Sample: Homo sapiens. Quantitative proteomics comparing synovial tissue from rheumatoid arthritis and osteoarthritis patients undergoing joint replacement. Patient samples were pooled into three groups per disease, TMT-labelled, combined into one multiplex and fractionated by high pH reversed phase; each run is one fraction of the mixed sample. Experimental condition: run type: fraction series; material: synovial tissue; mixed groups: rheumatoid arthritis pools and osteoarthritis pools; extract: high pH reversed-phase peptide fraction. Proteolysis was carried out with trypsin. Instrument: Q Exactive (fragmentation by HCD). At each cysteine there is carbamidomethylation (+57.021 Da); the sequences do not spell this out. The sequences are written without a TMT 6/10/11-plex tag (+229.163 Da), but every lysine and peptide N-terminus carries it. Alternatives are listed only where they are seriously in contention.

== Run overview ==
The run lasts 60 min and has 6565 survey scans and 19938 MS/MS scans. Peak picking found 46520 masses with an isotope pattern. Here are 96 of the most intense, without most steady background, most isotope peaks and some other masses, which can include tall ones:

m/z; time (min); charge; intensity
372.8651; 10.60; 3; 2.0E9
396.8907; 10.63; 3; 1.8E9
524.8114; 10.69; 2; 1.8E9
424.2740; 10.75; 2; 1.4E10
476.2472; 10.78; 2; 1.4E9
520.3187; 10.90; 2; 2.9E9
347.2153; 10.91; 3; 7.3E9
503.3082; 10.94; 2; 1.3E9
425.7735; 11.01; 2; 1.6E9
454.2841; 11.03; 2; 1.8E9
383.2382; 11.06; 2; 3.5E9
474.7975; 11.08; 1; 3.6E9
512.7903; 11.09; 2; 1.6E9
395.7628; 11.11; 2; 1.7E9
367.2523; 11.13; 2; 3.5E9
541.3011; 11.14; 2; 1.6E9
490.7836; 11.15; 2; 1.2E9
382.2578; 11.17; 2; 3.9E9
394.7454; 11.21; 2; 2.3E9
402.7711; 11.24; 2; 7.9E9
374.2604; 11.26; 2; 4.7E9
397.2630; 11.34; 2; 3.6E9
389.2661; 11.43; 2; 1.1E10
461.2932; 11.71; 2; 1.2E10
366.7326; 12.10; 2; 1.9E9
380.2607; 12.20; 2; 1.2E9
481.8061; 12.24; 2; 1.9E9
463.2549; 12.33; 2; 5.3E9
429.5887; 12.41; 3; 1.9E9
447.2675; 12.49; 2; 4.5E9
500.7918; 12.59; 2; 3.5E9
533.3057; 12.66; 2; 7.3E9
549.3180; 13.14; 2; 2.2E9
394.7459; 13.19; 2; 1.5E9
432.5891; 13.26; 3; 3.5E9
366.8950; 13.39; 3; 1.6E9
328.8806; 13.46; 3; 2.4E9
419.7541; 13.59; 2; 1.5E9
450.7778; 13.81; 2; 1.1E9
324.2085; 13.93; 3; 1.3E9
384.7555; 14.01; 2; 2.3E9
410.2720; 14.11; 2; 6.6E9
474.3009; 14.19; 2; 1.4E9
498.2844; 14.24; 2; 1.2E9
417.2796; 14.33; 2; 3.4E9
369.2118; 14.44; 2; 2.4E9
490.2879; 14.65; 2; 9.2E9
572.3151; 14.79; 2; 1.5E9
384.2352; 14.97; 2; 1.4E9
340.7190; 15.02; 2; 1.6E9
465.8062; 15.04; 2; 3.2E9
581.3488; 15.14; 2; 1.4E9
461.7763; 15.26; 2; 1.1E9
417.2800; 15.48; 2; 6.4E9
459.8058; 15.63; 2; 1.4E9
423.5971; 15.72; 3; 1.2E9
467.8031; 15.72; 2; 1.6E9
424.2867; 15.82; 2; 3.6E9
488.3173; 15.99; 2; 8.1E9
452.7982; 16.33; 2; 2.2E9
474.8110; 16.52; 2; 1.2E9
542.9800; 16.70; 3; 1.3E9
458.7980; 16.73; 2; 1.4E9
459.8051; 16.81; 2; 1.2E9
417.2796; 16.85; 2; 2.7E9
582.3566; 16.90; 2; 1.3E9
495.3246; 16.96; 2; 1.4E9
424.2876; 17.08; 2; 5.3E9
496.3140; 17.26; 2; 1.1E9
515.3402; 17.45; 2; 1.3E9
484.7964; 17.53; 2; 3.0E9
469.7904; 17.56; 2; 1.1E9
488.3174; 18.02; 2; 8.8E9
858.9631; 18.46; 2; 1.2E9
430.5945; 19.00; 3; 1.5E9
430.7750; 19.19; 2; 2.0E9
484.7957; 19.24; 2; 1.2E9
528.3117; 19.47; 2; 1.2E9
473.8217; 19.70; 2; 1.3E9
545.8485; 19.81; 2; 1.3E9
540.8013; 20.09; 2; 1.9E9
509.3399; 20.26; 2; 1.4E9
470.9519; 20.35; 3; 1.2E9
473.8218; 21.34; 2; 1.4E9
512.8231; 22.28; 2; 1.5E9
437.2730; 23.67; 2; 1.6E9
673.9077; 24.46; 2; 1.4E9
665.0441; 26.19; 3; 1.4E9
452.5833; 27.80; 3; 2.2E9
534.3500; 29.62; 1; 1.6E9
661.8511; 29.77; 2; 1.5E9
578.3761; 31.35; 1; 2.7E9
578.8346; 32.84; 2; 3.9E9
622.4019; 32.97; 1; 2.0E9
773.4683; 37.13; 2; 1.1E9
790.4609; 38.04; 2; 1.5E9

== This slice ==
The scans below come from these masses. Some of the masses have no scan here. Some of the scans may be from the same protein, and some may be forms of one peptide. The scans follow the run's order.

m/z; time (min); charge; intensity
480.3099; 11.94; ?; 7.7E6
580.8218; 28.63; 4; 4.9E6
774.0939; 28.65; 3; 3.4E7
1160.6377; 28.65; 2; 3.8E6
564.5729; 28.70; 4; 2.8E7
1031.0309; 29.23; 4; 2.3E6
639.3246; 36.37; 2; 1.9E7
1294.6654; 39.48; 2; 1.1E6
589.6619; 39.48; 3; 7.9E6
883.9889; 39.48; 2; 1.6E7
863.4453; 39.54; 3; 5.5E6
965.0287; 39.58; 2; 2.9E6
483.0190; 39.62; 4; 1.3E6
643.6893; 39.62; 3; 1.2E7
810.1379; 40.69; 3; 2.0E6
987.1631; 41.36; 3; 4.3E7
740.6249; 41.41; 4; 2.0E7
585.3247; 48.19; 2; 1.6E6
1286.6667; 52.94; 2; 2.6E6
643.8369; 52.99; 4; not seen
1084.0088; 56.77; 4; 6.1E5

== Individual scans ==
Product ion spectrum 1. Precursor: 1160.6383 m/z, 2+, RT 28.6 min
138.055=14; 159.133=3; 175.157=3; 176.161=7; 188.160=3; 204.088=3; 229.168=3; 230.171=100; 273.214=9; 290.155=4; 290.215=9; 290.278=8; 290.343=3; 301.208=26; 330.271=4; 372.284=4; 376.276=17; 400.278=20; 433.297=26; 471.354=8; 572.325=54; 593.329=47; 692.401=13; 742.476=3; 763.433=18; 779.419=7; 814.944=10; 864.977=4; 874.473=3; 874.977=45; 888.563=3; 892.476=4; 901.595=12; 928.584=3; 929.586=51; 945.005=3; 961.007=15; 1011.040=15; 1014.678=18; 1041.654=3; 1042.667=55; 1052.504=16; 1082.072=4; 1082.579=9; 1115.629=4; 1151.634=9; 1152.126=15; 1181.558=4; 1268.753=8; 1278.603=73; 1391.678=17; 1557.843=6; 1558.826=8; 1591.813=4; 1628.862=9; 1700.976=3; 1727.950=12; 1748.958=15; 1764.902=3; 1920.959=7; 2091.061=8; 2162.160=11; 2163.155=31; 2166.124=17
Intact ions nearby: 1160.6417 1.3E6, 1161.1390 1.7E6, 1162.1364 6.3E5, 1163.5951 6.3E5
Peak annotations:
y1 376.276
y2 433.297
y3 593.329
y4 692.401
y5 763.433
y6 892.476
y7 1052.504
y8 1181.558
y9 1278.603
y10 1391.678
y11 1748.958
y11^2 874.977
y13 1920.959
y13^2 961.007
b1 301.208
b2 400.278
b4 572.325
b5 929.586
b6 1042.667
b8 1268.753
b10 1557.843
b10^2 779.419
b11 1628.862
b11^2 814.944
b12 1727.950
y6-18 874.473
a1 273.214
a2 372.284
a5 901.595
a6 1014.678
precursor-18^2 1151.634
precursor-17^2 1152.126
tag ion 230.171
Likeliest peptide: AVGDKLPECEAVCGK (confident)

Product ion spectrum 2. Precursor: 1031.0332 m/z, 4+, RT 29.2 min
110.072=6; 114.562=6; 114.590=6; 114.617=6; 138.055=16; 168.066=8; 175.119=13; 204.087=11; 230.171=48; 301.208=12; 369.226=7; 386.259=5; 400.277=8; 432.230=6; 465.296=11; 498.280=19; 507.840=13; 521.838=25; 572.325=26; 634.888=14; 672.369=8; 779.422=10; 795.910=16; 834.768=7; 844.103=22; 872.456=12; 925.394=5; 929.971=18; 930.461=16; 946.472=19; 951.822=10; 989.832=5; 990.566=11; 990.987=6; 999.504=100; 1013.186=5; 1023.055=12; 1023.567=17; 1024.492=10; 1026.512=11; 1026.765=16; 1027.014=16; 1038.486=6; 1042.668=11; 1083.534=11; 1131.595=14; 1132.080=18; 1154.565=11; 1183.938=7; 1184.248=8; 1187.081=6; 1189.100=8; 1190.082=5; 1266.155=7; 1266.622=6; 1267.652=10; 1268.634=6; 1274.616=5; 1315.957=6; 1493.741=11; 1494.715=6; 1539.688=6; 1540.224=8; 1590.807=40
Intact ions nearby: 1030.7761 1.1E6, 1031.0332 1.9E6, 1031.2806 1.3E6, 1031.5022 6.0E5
Peak annotations:
y1 175.119
y4 498.280
y8 946.472
y9 1083.534
y10 1154.565
y11 1267.652
y13 1493.741
y14 1590.807
y14^2 795.910
y16^2 1023.055
y18^2 1131.595
y19^2 1189.100
b1 301.208
b2 400.277
b4 572.325
b5^2 465.296
b6 1042.668
b6^2 521.838
b8^2 634.888
b10^2 779.422
b12^2 872.456
b13^2 929.971
b15^2 1038.486
b17^3 844.103
b20^3 951.822
b22^3 1013.186
precursor-17^4 1026.512
internal GCPK 672.369
H immonium 110.072
tag ion 230.171
precursor-17^4 iso1 1026.765
precursor-17^4 iso2 1027.014
Likeliest peptide: AVGDKLPECEADDGCPKPPEIAHGYVEHSVR as its M+1 isotope (confident)

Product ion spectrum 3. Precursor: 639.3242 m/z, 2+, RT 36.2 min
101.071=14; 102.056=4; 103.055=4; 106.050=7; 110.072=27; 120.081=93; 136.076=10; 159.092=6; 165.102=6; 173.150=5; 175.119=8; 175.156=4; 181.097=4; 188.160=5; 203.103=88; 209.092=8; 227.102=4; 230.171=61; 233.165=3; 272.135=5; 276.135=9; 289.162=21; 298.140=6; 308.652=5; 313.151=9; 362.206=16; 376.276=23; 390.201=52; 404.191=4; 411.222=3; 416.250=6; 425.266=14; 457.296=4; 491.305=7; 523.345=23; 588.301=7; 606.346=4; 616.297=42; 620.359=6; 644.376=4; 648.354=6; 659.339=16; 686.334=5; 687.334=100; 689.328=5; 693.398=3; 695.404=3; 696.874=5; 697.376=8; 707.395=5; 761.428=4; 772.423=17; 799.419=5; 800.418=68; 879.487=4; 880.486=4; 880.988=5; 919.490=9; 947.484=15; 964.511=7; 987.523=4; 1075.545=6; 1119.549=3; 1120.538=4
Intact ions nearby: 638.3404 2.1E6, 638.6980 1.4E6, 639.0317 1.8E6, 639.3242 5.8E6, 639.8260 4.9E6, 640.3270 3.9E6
Peak annotations:
y1 106.050
y2 203.103
b1 390.201
b3 616.297
b4 687.334
b5 800.418
b6 947.484
b7 1075.545
y3-18 313.151
a1 362.206
a3 588.301
a4 659.339
a5 772.423
a6 919.490
internal PE-18 209.092
internal PE 227.102
internal FQ 276.135
internal PEA 298.140
internal PEAL 411.222
Q immonium 101.071
E immonium 102.056
F immonium 120.081
tag ion 230.171
Likeliest peptide: CPEALFQPS (tentative); or CPEAIFQPS (tentative)

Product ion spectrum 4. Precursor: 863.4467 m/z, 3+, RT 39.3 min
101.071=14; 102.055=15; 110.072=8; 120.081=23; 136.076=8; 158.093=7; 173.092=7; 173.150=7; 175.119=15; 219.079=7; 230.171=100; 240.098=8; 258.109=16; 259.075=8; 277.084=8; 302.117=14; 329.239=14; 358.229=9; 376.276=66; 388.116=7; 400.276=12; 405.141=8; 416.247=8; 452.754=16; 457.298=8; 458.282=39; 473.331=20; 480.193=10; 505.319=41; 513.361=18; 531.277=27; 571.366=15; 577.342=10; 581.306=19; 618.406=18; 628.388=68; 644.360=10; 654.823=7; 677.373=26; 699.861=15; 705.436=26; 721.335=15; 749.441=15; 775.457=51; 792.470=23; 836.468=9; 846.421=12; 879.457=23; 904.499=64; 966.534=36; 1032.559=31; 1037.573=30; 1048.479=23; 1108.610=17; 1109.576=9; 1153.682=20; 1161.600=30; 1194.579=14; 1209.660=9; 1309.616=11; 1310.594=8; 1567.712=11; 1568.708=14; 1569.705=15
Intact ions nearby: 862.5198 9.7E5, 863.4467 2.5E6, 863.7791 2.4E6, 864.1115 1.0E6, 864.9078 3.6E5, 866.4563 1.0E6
Peak annotations:
y1 376.276
y2 505.319
y3 618.406
y4 705.436
y5 792.470
y7 966.534
y8 1037.573
y9 1108.610
y10 1209.660
b1 329.239
b2 400.276
b3 513.361
b4 628.388
b5 775.457
b6 904.499
b7 1032.559
b8 1161.600
internal AT 173.092
internal M(+15.99)A 219.079
internal EQ-18 240.098
internal EQ 258.109
internal EM(+15.99)-18 259.075
internal EM(+15.99) 277.084
Q immonium 101.071
E immonium 102.055
F immonium 120.081
tag ion 230.171
Likeliest peptide: VALDFEQEM(+15.99)ATAASSSSLEK (confident)

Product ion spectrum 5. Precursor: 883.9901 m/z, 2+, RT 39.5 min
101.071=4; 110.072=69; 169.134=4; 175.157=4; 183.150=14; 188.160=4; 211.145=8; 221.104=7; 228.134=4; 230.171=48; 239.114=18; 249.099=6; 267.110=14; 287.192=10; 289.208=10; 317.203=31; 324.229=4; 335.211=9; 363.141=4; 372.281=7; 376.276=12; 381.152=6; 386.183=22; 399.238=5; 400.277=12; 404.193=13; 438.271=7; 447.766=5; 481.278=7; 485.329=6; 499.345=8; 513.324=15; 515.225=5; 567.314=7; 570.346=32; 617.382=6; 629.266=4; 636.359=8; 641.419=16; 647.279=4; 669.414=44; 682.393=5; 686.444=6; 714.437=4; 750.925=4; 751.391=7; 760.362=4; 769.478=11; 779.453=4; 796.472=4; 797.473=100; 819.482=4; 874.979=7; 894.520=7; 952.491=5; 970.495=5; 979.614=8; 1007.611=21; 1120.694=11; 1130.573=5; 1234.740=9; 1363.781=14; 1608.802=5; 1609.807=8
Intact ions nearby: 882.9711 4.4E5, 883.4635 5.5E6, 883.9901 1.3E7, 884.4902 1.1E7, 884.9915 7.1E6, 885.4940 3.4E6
Peak annotations:
y3 404.193
y5 647.279
y6 760.362
y8 970.495
b1 317.203
b3 513.324
b4 570.346
b5 669.414
b6 797.473
b7 894.520
b8 1007.611
b9 1120.694
b10 1234.740
b11 1363.781
b12^2 750.925
y3-18 386.183
y4-18 515.225
y5-18 629.266
y8-18 952.491
a1 289.208
a3 485.329
a5 641.419
a6 769.478
a8 979.614
precursor-18^2 874.979
internal PI-28 183.150
internal PI 211.145
internal HT-18 221.104
internal VQ 228.134
internal HT 239.114
internal EH-18 249.099
internal EH 267.110
internal PIL 324.229
internal NEH-18 363.141
internal NEH 381.152
internal VQPI 438.271
internal PVGVQ 481.278
internal PILNE 567.314
Q immonium 101.071
H immonium 110.072
tag ion 230.171
Likeliest peptide: SPVGVQPILNEHTF (confident)

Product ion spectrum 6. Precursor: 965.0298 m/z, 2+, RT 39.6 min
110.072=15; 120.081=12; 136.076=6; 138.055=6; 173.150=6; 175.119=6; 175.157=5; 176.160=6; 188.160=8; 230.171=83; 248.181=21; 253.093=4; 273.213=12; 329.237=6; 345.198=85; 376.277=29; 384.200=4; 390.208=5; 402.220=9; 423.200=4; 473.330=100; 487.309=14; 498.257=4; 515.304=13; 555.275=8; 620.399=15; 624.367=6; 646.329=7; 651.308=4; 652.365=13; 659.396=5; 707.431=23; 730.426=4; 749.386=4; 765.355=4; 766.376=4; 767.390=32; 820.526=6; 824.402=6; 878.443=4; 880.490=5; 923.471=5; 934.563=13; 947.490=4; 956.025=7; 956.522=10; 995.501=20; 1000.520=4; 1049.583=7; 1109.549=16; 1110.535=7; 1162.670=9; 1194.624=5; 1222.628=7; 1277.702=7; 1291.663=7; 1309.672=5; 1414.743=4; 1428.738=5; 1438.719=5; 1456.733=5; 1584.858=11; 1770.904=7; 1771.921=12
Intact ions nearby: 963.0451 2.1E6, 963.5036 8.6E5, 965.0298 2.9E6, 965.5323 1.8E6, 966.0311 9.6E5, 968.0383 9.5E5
Peak annotations:
y1 376.277
y2 473.330
y3 620.399
y4 707.431
y6 934.563
y7 1049.583
y8 1162.670
y9 1277.702
y10 1414.743
y12 1584.858
b1 345.198
b2 402.220
b3 515.304
b4 652.365
b5 767.390
b7 995.501
b7^2 498.257
b8 1109.549
b8^2 555.275
b9 1222.628
b10 1309.672
b11 1456.733
b5-18 749.386
b10-18 1291.663
b10-18^2 646.329
b11-18 1438.719
a3 487.309
a4 624.367
a11 1428.738
precursor-18^2 956.025
precursor-17^2 956.522
internal HD 253.093
internal GIHD 423.200
H immonium 110.072
F immonium 120.081
tag ion 230.171
Likeliest peptide: N(+0.98)GIHDLDNISFPK (confident)

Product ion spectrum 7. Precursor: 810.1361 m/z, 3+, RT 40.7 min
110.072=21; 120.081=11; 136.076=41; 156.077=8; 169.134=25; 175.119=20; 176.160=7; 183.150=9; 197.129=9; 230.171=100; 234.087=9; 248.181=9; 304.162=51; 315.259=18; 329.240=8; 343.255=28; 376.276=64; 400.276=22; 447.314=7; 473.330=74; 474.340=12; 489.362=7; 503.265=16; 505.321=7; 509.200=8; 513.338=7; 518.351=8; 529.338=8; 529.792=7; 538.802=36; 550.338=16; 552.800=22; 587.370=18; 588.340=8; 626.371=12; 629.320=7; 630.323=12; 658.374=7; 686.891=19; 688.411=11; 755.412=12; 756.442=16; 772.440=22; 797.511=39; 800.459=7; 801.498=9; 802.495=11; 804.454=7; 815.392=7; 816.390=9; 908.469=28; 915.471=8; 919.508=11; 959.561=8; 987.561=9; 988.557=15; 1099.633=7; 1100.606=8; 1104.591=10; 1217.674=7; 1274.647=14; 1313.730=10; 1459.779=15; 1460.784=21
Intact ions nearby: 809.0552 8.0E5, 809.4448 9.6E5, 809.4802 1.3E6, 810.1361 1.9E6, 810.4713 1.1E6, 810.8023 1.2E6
Peak annotations:
y1 376.276
y2 473.330
y3 587.370
y5 797.511
b1 329.240
b2 400.276
b4 626.371
b5 755.412
b6 908.469
b7^2 503.265
b8 1104.591
b8^2 552.800
b9 1217.674
precursor-17^3 804.454
internal PEEH(+15.99) 509.200
H immonium 110.072
tag ion 230.171
Likeliest peptide: VAPEEH(+15.99)PVLLTEAPLNPK (leaning); or VAPEEHP(+15.99)VLLTEAPLNPK (doubtful)

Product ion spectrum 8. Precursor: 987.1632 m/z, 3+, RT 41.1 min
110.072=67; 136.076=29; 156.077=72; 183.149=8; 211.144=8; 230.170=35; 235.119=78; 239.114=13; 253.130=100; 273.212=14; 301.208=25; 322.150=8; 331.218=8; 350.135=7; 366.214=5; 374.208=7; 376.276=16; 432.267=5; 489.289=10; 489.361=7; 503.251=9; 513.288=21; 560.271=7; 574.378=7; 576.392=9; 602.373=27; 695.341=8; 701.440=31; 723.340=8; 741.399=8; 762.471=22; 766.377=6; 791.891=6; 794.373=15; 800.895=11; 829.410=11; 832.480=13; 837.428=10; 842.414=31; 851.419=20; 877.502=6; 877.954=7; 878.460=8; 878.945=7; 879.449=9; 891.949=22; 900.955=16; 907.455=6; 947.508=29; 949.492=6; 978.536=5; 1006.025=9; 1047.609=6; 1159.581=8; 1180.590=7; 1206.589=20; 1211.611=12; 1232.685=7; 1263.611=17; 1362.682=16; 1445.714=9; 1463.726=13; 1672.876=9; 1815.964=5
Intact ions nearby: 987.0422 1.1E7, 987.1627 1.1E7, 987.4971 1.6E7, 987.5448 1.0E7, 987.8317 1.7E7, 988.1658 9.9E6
Peak annotations:
y1 156.077
y2 253.130
y3 366.214
y10 1159.581
b1 331.218
b2 432.267
b3 489.289
b4 602.373
b5 701.440
b6 832.480
b7 947.508
b10 1206.589
b11 1263.611
b12 1362.682
b13 1463.726
b14^2 800.895
b15^2 851.419
b16^2 900.955
b18^2 1006.025
b21^2 1180.590
y2-18 235.119
b13-18 1445.714
b14-18^2 791.891
b15-18^2 842.414
b16-18^2 891.949
a4 574.378
internal PI-28 183.149
internal PI 211.144
internal TH 239.114
internal YEG 350.135
internal PIY 374.208
internal PIYE 503.251
internal PIYEG 560.271
internal PIYEGY 723.340
H immonium 110.072
Y immonium 136.076
tag ion 230.170
Likeliest peptide: TTGIVMDSGDGVTHTVPIYEGYALPH (confident)

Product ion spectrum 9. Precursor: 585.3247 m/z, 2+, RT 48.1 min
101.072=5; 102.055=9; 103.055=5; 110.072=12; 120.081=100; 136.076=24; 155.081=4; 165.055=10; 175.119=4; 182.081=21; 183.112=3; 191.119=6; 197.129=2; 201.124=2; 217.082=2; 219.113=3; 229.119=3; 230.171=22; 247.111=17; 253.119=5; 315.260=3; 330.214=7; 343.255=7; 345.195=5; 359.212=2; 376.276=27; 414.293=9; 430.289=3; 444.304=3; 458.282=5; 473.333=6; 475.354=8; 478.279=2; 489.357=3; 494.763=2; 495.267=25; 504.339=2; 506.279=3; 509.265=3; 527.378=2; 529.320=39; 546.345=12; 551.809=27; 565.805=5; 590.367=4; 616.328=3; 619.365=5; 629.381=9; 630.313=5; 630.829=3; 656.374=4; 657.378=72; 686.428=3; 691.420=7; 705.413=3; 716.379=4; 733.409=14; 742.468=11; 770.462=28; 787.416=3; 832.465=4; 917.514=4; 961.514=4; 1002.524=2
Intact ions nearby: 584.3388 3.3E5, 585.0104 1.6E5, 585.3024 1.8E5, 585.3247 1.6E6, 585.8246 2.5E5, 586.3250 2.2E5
Peak annotations:
y1 182.081
y2 253.119
b1 343.255
b2 414.293
b3 529.320
b4 657.378
b5 770.462
a1 315.260
a4 629.381
a5 742.468
internal FA-28 191.119
internal FA 219.113
Q immonium 101.072
F immonium 120.081
Y immonium 136.076
tag ion 230.171
Likeliest peptide: LADQIFAY (confident)

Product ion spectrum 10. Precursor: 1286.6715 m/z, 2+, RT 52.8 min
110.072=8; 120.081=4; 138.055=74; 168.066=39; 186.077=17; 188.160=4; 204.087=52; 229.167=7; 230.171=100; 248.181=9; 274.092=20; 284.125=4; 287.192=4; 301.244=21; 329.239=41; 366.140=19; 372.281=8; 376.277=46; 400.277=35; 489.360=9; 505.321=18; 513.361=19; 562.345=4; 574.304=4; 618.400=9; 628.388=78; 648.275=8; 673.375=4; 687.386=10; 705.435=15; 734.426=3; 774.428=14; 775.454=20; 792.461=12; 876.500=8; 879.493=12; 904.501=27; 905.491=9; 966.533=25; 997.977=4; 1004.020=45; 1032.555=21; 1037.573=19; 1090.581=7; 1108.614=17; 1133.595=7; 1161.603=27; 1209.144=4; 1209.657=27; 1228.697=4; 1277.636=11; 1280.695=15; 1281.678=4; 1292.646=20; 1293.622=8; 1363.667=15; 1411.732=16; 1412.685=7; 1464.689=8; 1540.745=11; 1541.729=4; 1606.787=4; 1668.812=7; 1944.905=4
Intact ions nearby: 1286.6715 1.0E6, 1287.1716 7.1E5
Relative to scan 4, the neutral mass is about 15.99 Da lighter. Recurring here: scan 4's y2, y3, y4, y5, y7, y8, y9 and y10.
Peak annotations:
y1 376.277
y2 505.321
y3 618.400
y4 705.435
y5 792.461
y6 879.493
y7 966.533
y8 1037.573
y9 1108.614
y10 1209.657
y11 1280.695
y12 1411.732
y14 1668.812
b1 329.239
b2 400.277
b3 513.361
b4 628.388
b5 775.454
b6 904.501
b7 1032.555
b8 1161.603
b9 1292.646
b10 1363.667
b13 1606.787
y9-18 1090.581
a1 301.244
a2 372.281
a6 876.500
F immonium 120.081
tag ion 230.171
Likeliest peptide: VALDFEQEMATAASSSSLEK (confident)

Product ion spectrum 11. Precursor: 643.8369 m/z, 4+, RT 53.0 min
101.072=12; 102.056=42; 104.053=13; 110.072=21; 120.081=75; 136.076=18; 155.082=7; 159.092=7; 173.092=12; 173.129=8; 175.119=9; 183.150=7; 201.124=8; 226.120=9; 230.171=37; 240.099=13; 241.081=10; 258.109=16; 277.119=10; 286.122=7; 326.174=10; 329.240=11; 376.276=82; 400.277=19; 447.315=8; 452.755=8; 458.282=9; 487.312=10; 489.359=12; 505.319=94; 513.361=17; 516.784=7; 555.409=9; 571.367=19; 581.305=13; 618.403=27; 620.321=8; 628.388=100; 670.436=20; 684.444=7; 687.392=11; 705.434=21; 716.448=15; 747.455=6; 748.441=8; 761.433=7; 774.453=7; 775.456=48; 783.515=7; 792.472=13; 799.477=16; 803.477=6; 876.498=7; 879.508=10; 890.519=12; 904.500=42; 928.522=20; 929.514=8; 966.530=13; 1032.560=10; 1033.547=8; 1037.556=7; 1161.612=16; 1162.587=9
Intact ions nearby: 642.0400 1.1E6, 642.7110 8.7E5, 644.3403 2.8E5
The same neutral mass as scan 10, in a different charge state and at about the same time. Recurring here: that scan's b8, y1, y2, y3, y4, y5, y6 and y7.
Peak annotations:
y1 376.276
y2 505.319
y3 618.403
y4 705.434
y5 792.472
y6 879.508
y7 966.530
b1 329.240
b2 400.277
b3 513.361
b4 628.388
b5 775.456
b6 904.500
b7 1032.560
b8 1161.612
y2-18 487.312
y5-18 774.453
internal AT-18 155.082
internal AT 173.092
internal SL-28 173.129
internal SL 201.124
internal EQ-18 240.099
internal EQ 258.109
internal FE 277.119
Q immonium 101.072
E immonium 102.056
M immonium 104.053
F immonium 120.081
tag ion 230.171
Likeliest peptide: VALDFEQEMATAASSSSLEK (confident)

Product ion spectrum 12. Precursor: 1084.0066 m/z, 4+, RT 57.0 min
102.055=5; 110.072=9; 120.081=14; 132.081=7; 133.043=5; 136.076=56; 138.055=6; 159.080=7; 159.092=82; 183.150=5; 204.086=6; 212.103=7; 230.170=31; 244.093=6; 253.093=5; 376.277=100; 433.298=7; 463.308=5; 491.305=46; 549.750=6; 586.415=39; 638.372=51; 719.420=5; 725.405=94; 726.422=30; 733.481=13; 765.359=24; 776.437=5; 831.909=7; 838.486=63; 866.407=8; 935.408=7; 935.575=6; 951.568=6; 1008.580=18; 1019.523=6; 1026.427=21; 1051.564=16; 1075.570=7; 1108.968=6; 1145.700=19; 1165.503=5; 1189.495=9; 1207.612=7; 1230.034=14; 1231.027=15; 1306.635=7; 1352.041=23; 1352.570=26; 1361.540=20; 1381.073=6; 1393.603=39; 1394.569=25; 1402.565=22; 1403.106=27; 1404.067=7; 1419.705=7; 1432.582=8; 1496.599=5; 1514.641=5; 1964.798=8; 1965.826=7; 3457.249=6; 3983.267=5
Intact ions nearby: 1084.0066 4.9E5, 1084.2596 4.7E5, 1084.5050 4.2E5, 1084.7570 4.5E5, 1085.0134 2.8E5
Peak annotations:
y1 376.277
y2 491.305
y3 638.372
y4 725.405
y5 838.486
y6 951.568
y7 1008.580
b4 765.359
b5 866.407
b6 1026.427
b7 1189.495
b9 1361.540
b10 1432.582
b18^2 1108.968
b19^2 1165.503
b20^2 1230.034
b23-18^2 1393.603
internal GDA 244.093
internal HD 253.093
E immonium 102.055
H immonium 110.072
F immonium 120.081
C(cam) immonium 133.043
Y immonium 136.076
W immonium 159.092
tag ion 230.170
Likeliest peptide: YQEDTCYGDAGSAFAVHDLEEDTWYATGILSFDK (fairly confident)

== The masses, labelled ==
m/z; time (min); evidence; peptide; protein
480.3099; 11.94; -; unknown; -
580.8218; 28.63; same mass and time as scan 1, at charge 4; AVGDKLPECEAVCGK; HP (or a close relative)
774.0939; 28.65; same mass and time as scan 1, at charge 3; AVGDKLPECEAVCGK; HP (or a close relative)
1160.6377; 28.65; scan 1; AVGDKLPECEAVCGK; HP (or a close relative)
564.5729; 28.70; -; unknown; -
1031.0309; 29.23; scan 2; AVGDKLPECEADDGCPKPPEIAHGYVEHSVR as its M+1 isotope; HP
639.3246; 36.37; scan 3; CPEALFQPS (I or L uncertain); ACTG1 (or a close relative)
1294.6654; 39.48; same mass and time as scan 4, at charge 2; VALDFEQEM(+15.99)ATAASSSSLEK; ACTG1 (or a close relative)
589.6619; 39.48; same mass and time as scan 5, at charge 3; SPVGVQPILNEHTF; HP (or a close relative)
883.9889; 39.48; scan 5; SPVGVQPILNEHTF; HP (or a close relative)
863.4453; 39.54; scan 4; VALDFEQEM(+15.99)ATAASSSSLEK; ACTG1 (or a close relative)
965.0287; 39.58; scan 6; N(+0.98)GIHDLDNISFPK; PSMB2
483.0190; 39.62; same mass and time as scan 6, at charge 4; N(+0.98)GIHDLDNISFPK; PSMB2
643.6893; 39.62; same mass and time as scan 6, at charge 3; N(+0.98)GIHDLDNISFPK; PSMB2
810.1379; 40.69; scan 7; VAPEEH(+15.99)PVLLTEAPLNPK (site uncertain); ACTG1 (or a close relative)
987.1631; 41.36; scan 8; TTGIVMDSGDGVTHTVPIYEGYALPH; ACTG1 (or a close relative)
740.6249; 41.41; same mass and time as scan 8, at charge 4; TTGIVMDSGDGVTHTVPIYEGYALPH; ACTG1 (or a close relative)
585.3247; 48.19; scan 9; LADQIFAY; CYFIP1 (or a close relative)
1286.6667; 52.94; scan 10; VALDFEQEMATAASSSSLEK; ACTG1 (or a close relative)
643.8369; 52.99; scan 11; VALDFEQEMATAASSSSLEK; ACTG1 (or a close relative)
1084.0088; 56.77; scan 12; YQEDTCYGDAGSAFAVHDLEEDTWYATGILSFDK; HP

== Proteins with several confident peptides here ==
- Scans 1, 2, 5 and 12: 4 peptides of Haptoglobin (HP, P00738). These scans cover residues 78-108, 137-151, 326-339 and 346-379 of its 406 residues. 2 of the peptides could also come from a close relative.
- Scans 3, 4, 7, 8, 10 and 11: 4 peptides of Actin, cytoplasmic 2 (ACTG1, P63261). These scans cover residues 96-113, 148-173, 219-238 and 257-265 of its 375 residues. Each could also come from a close relative.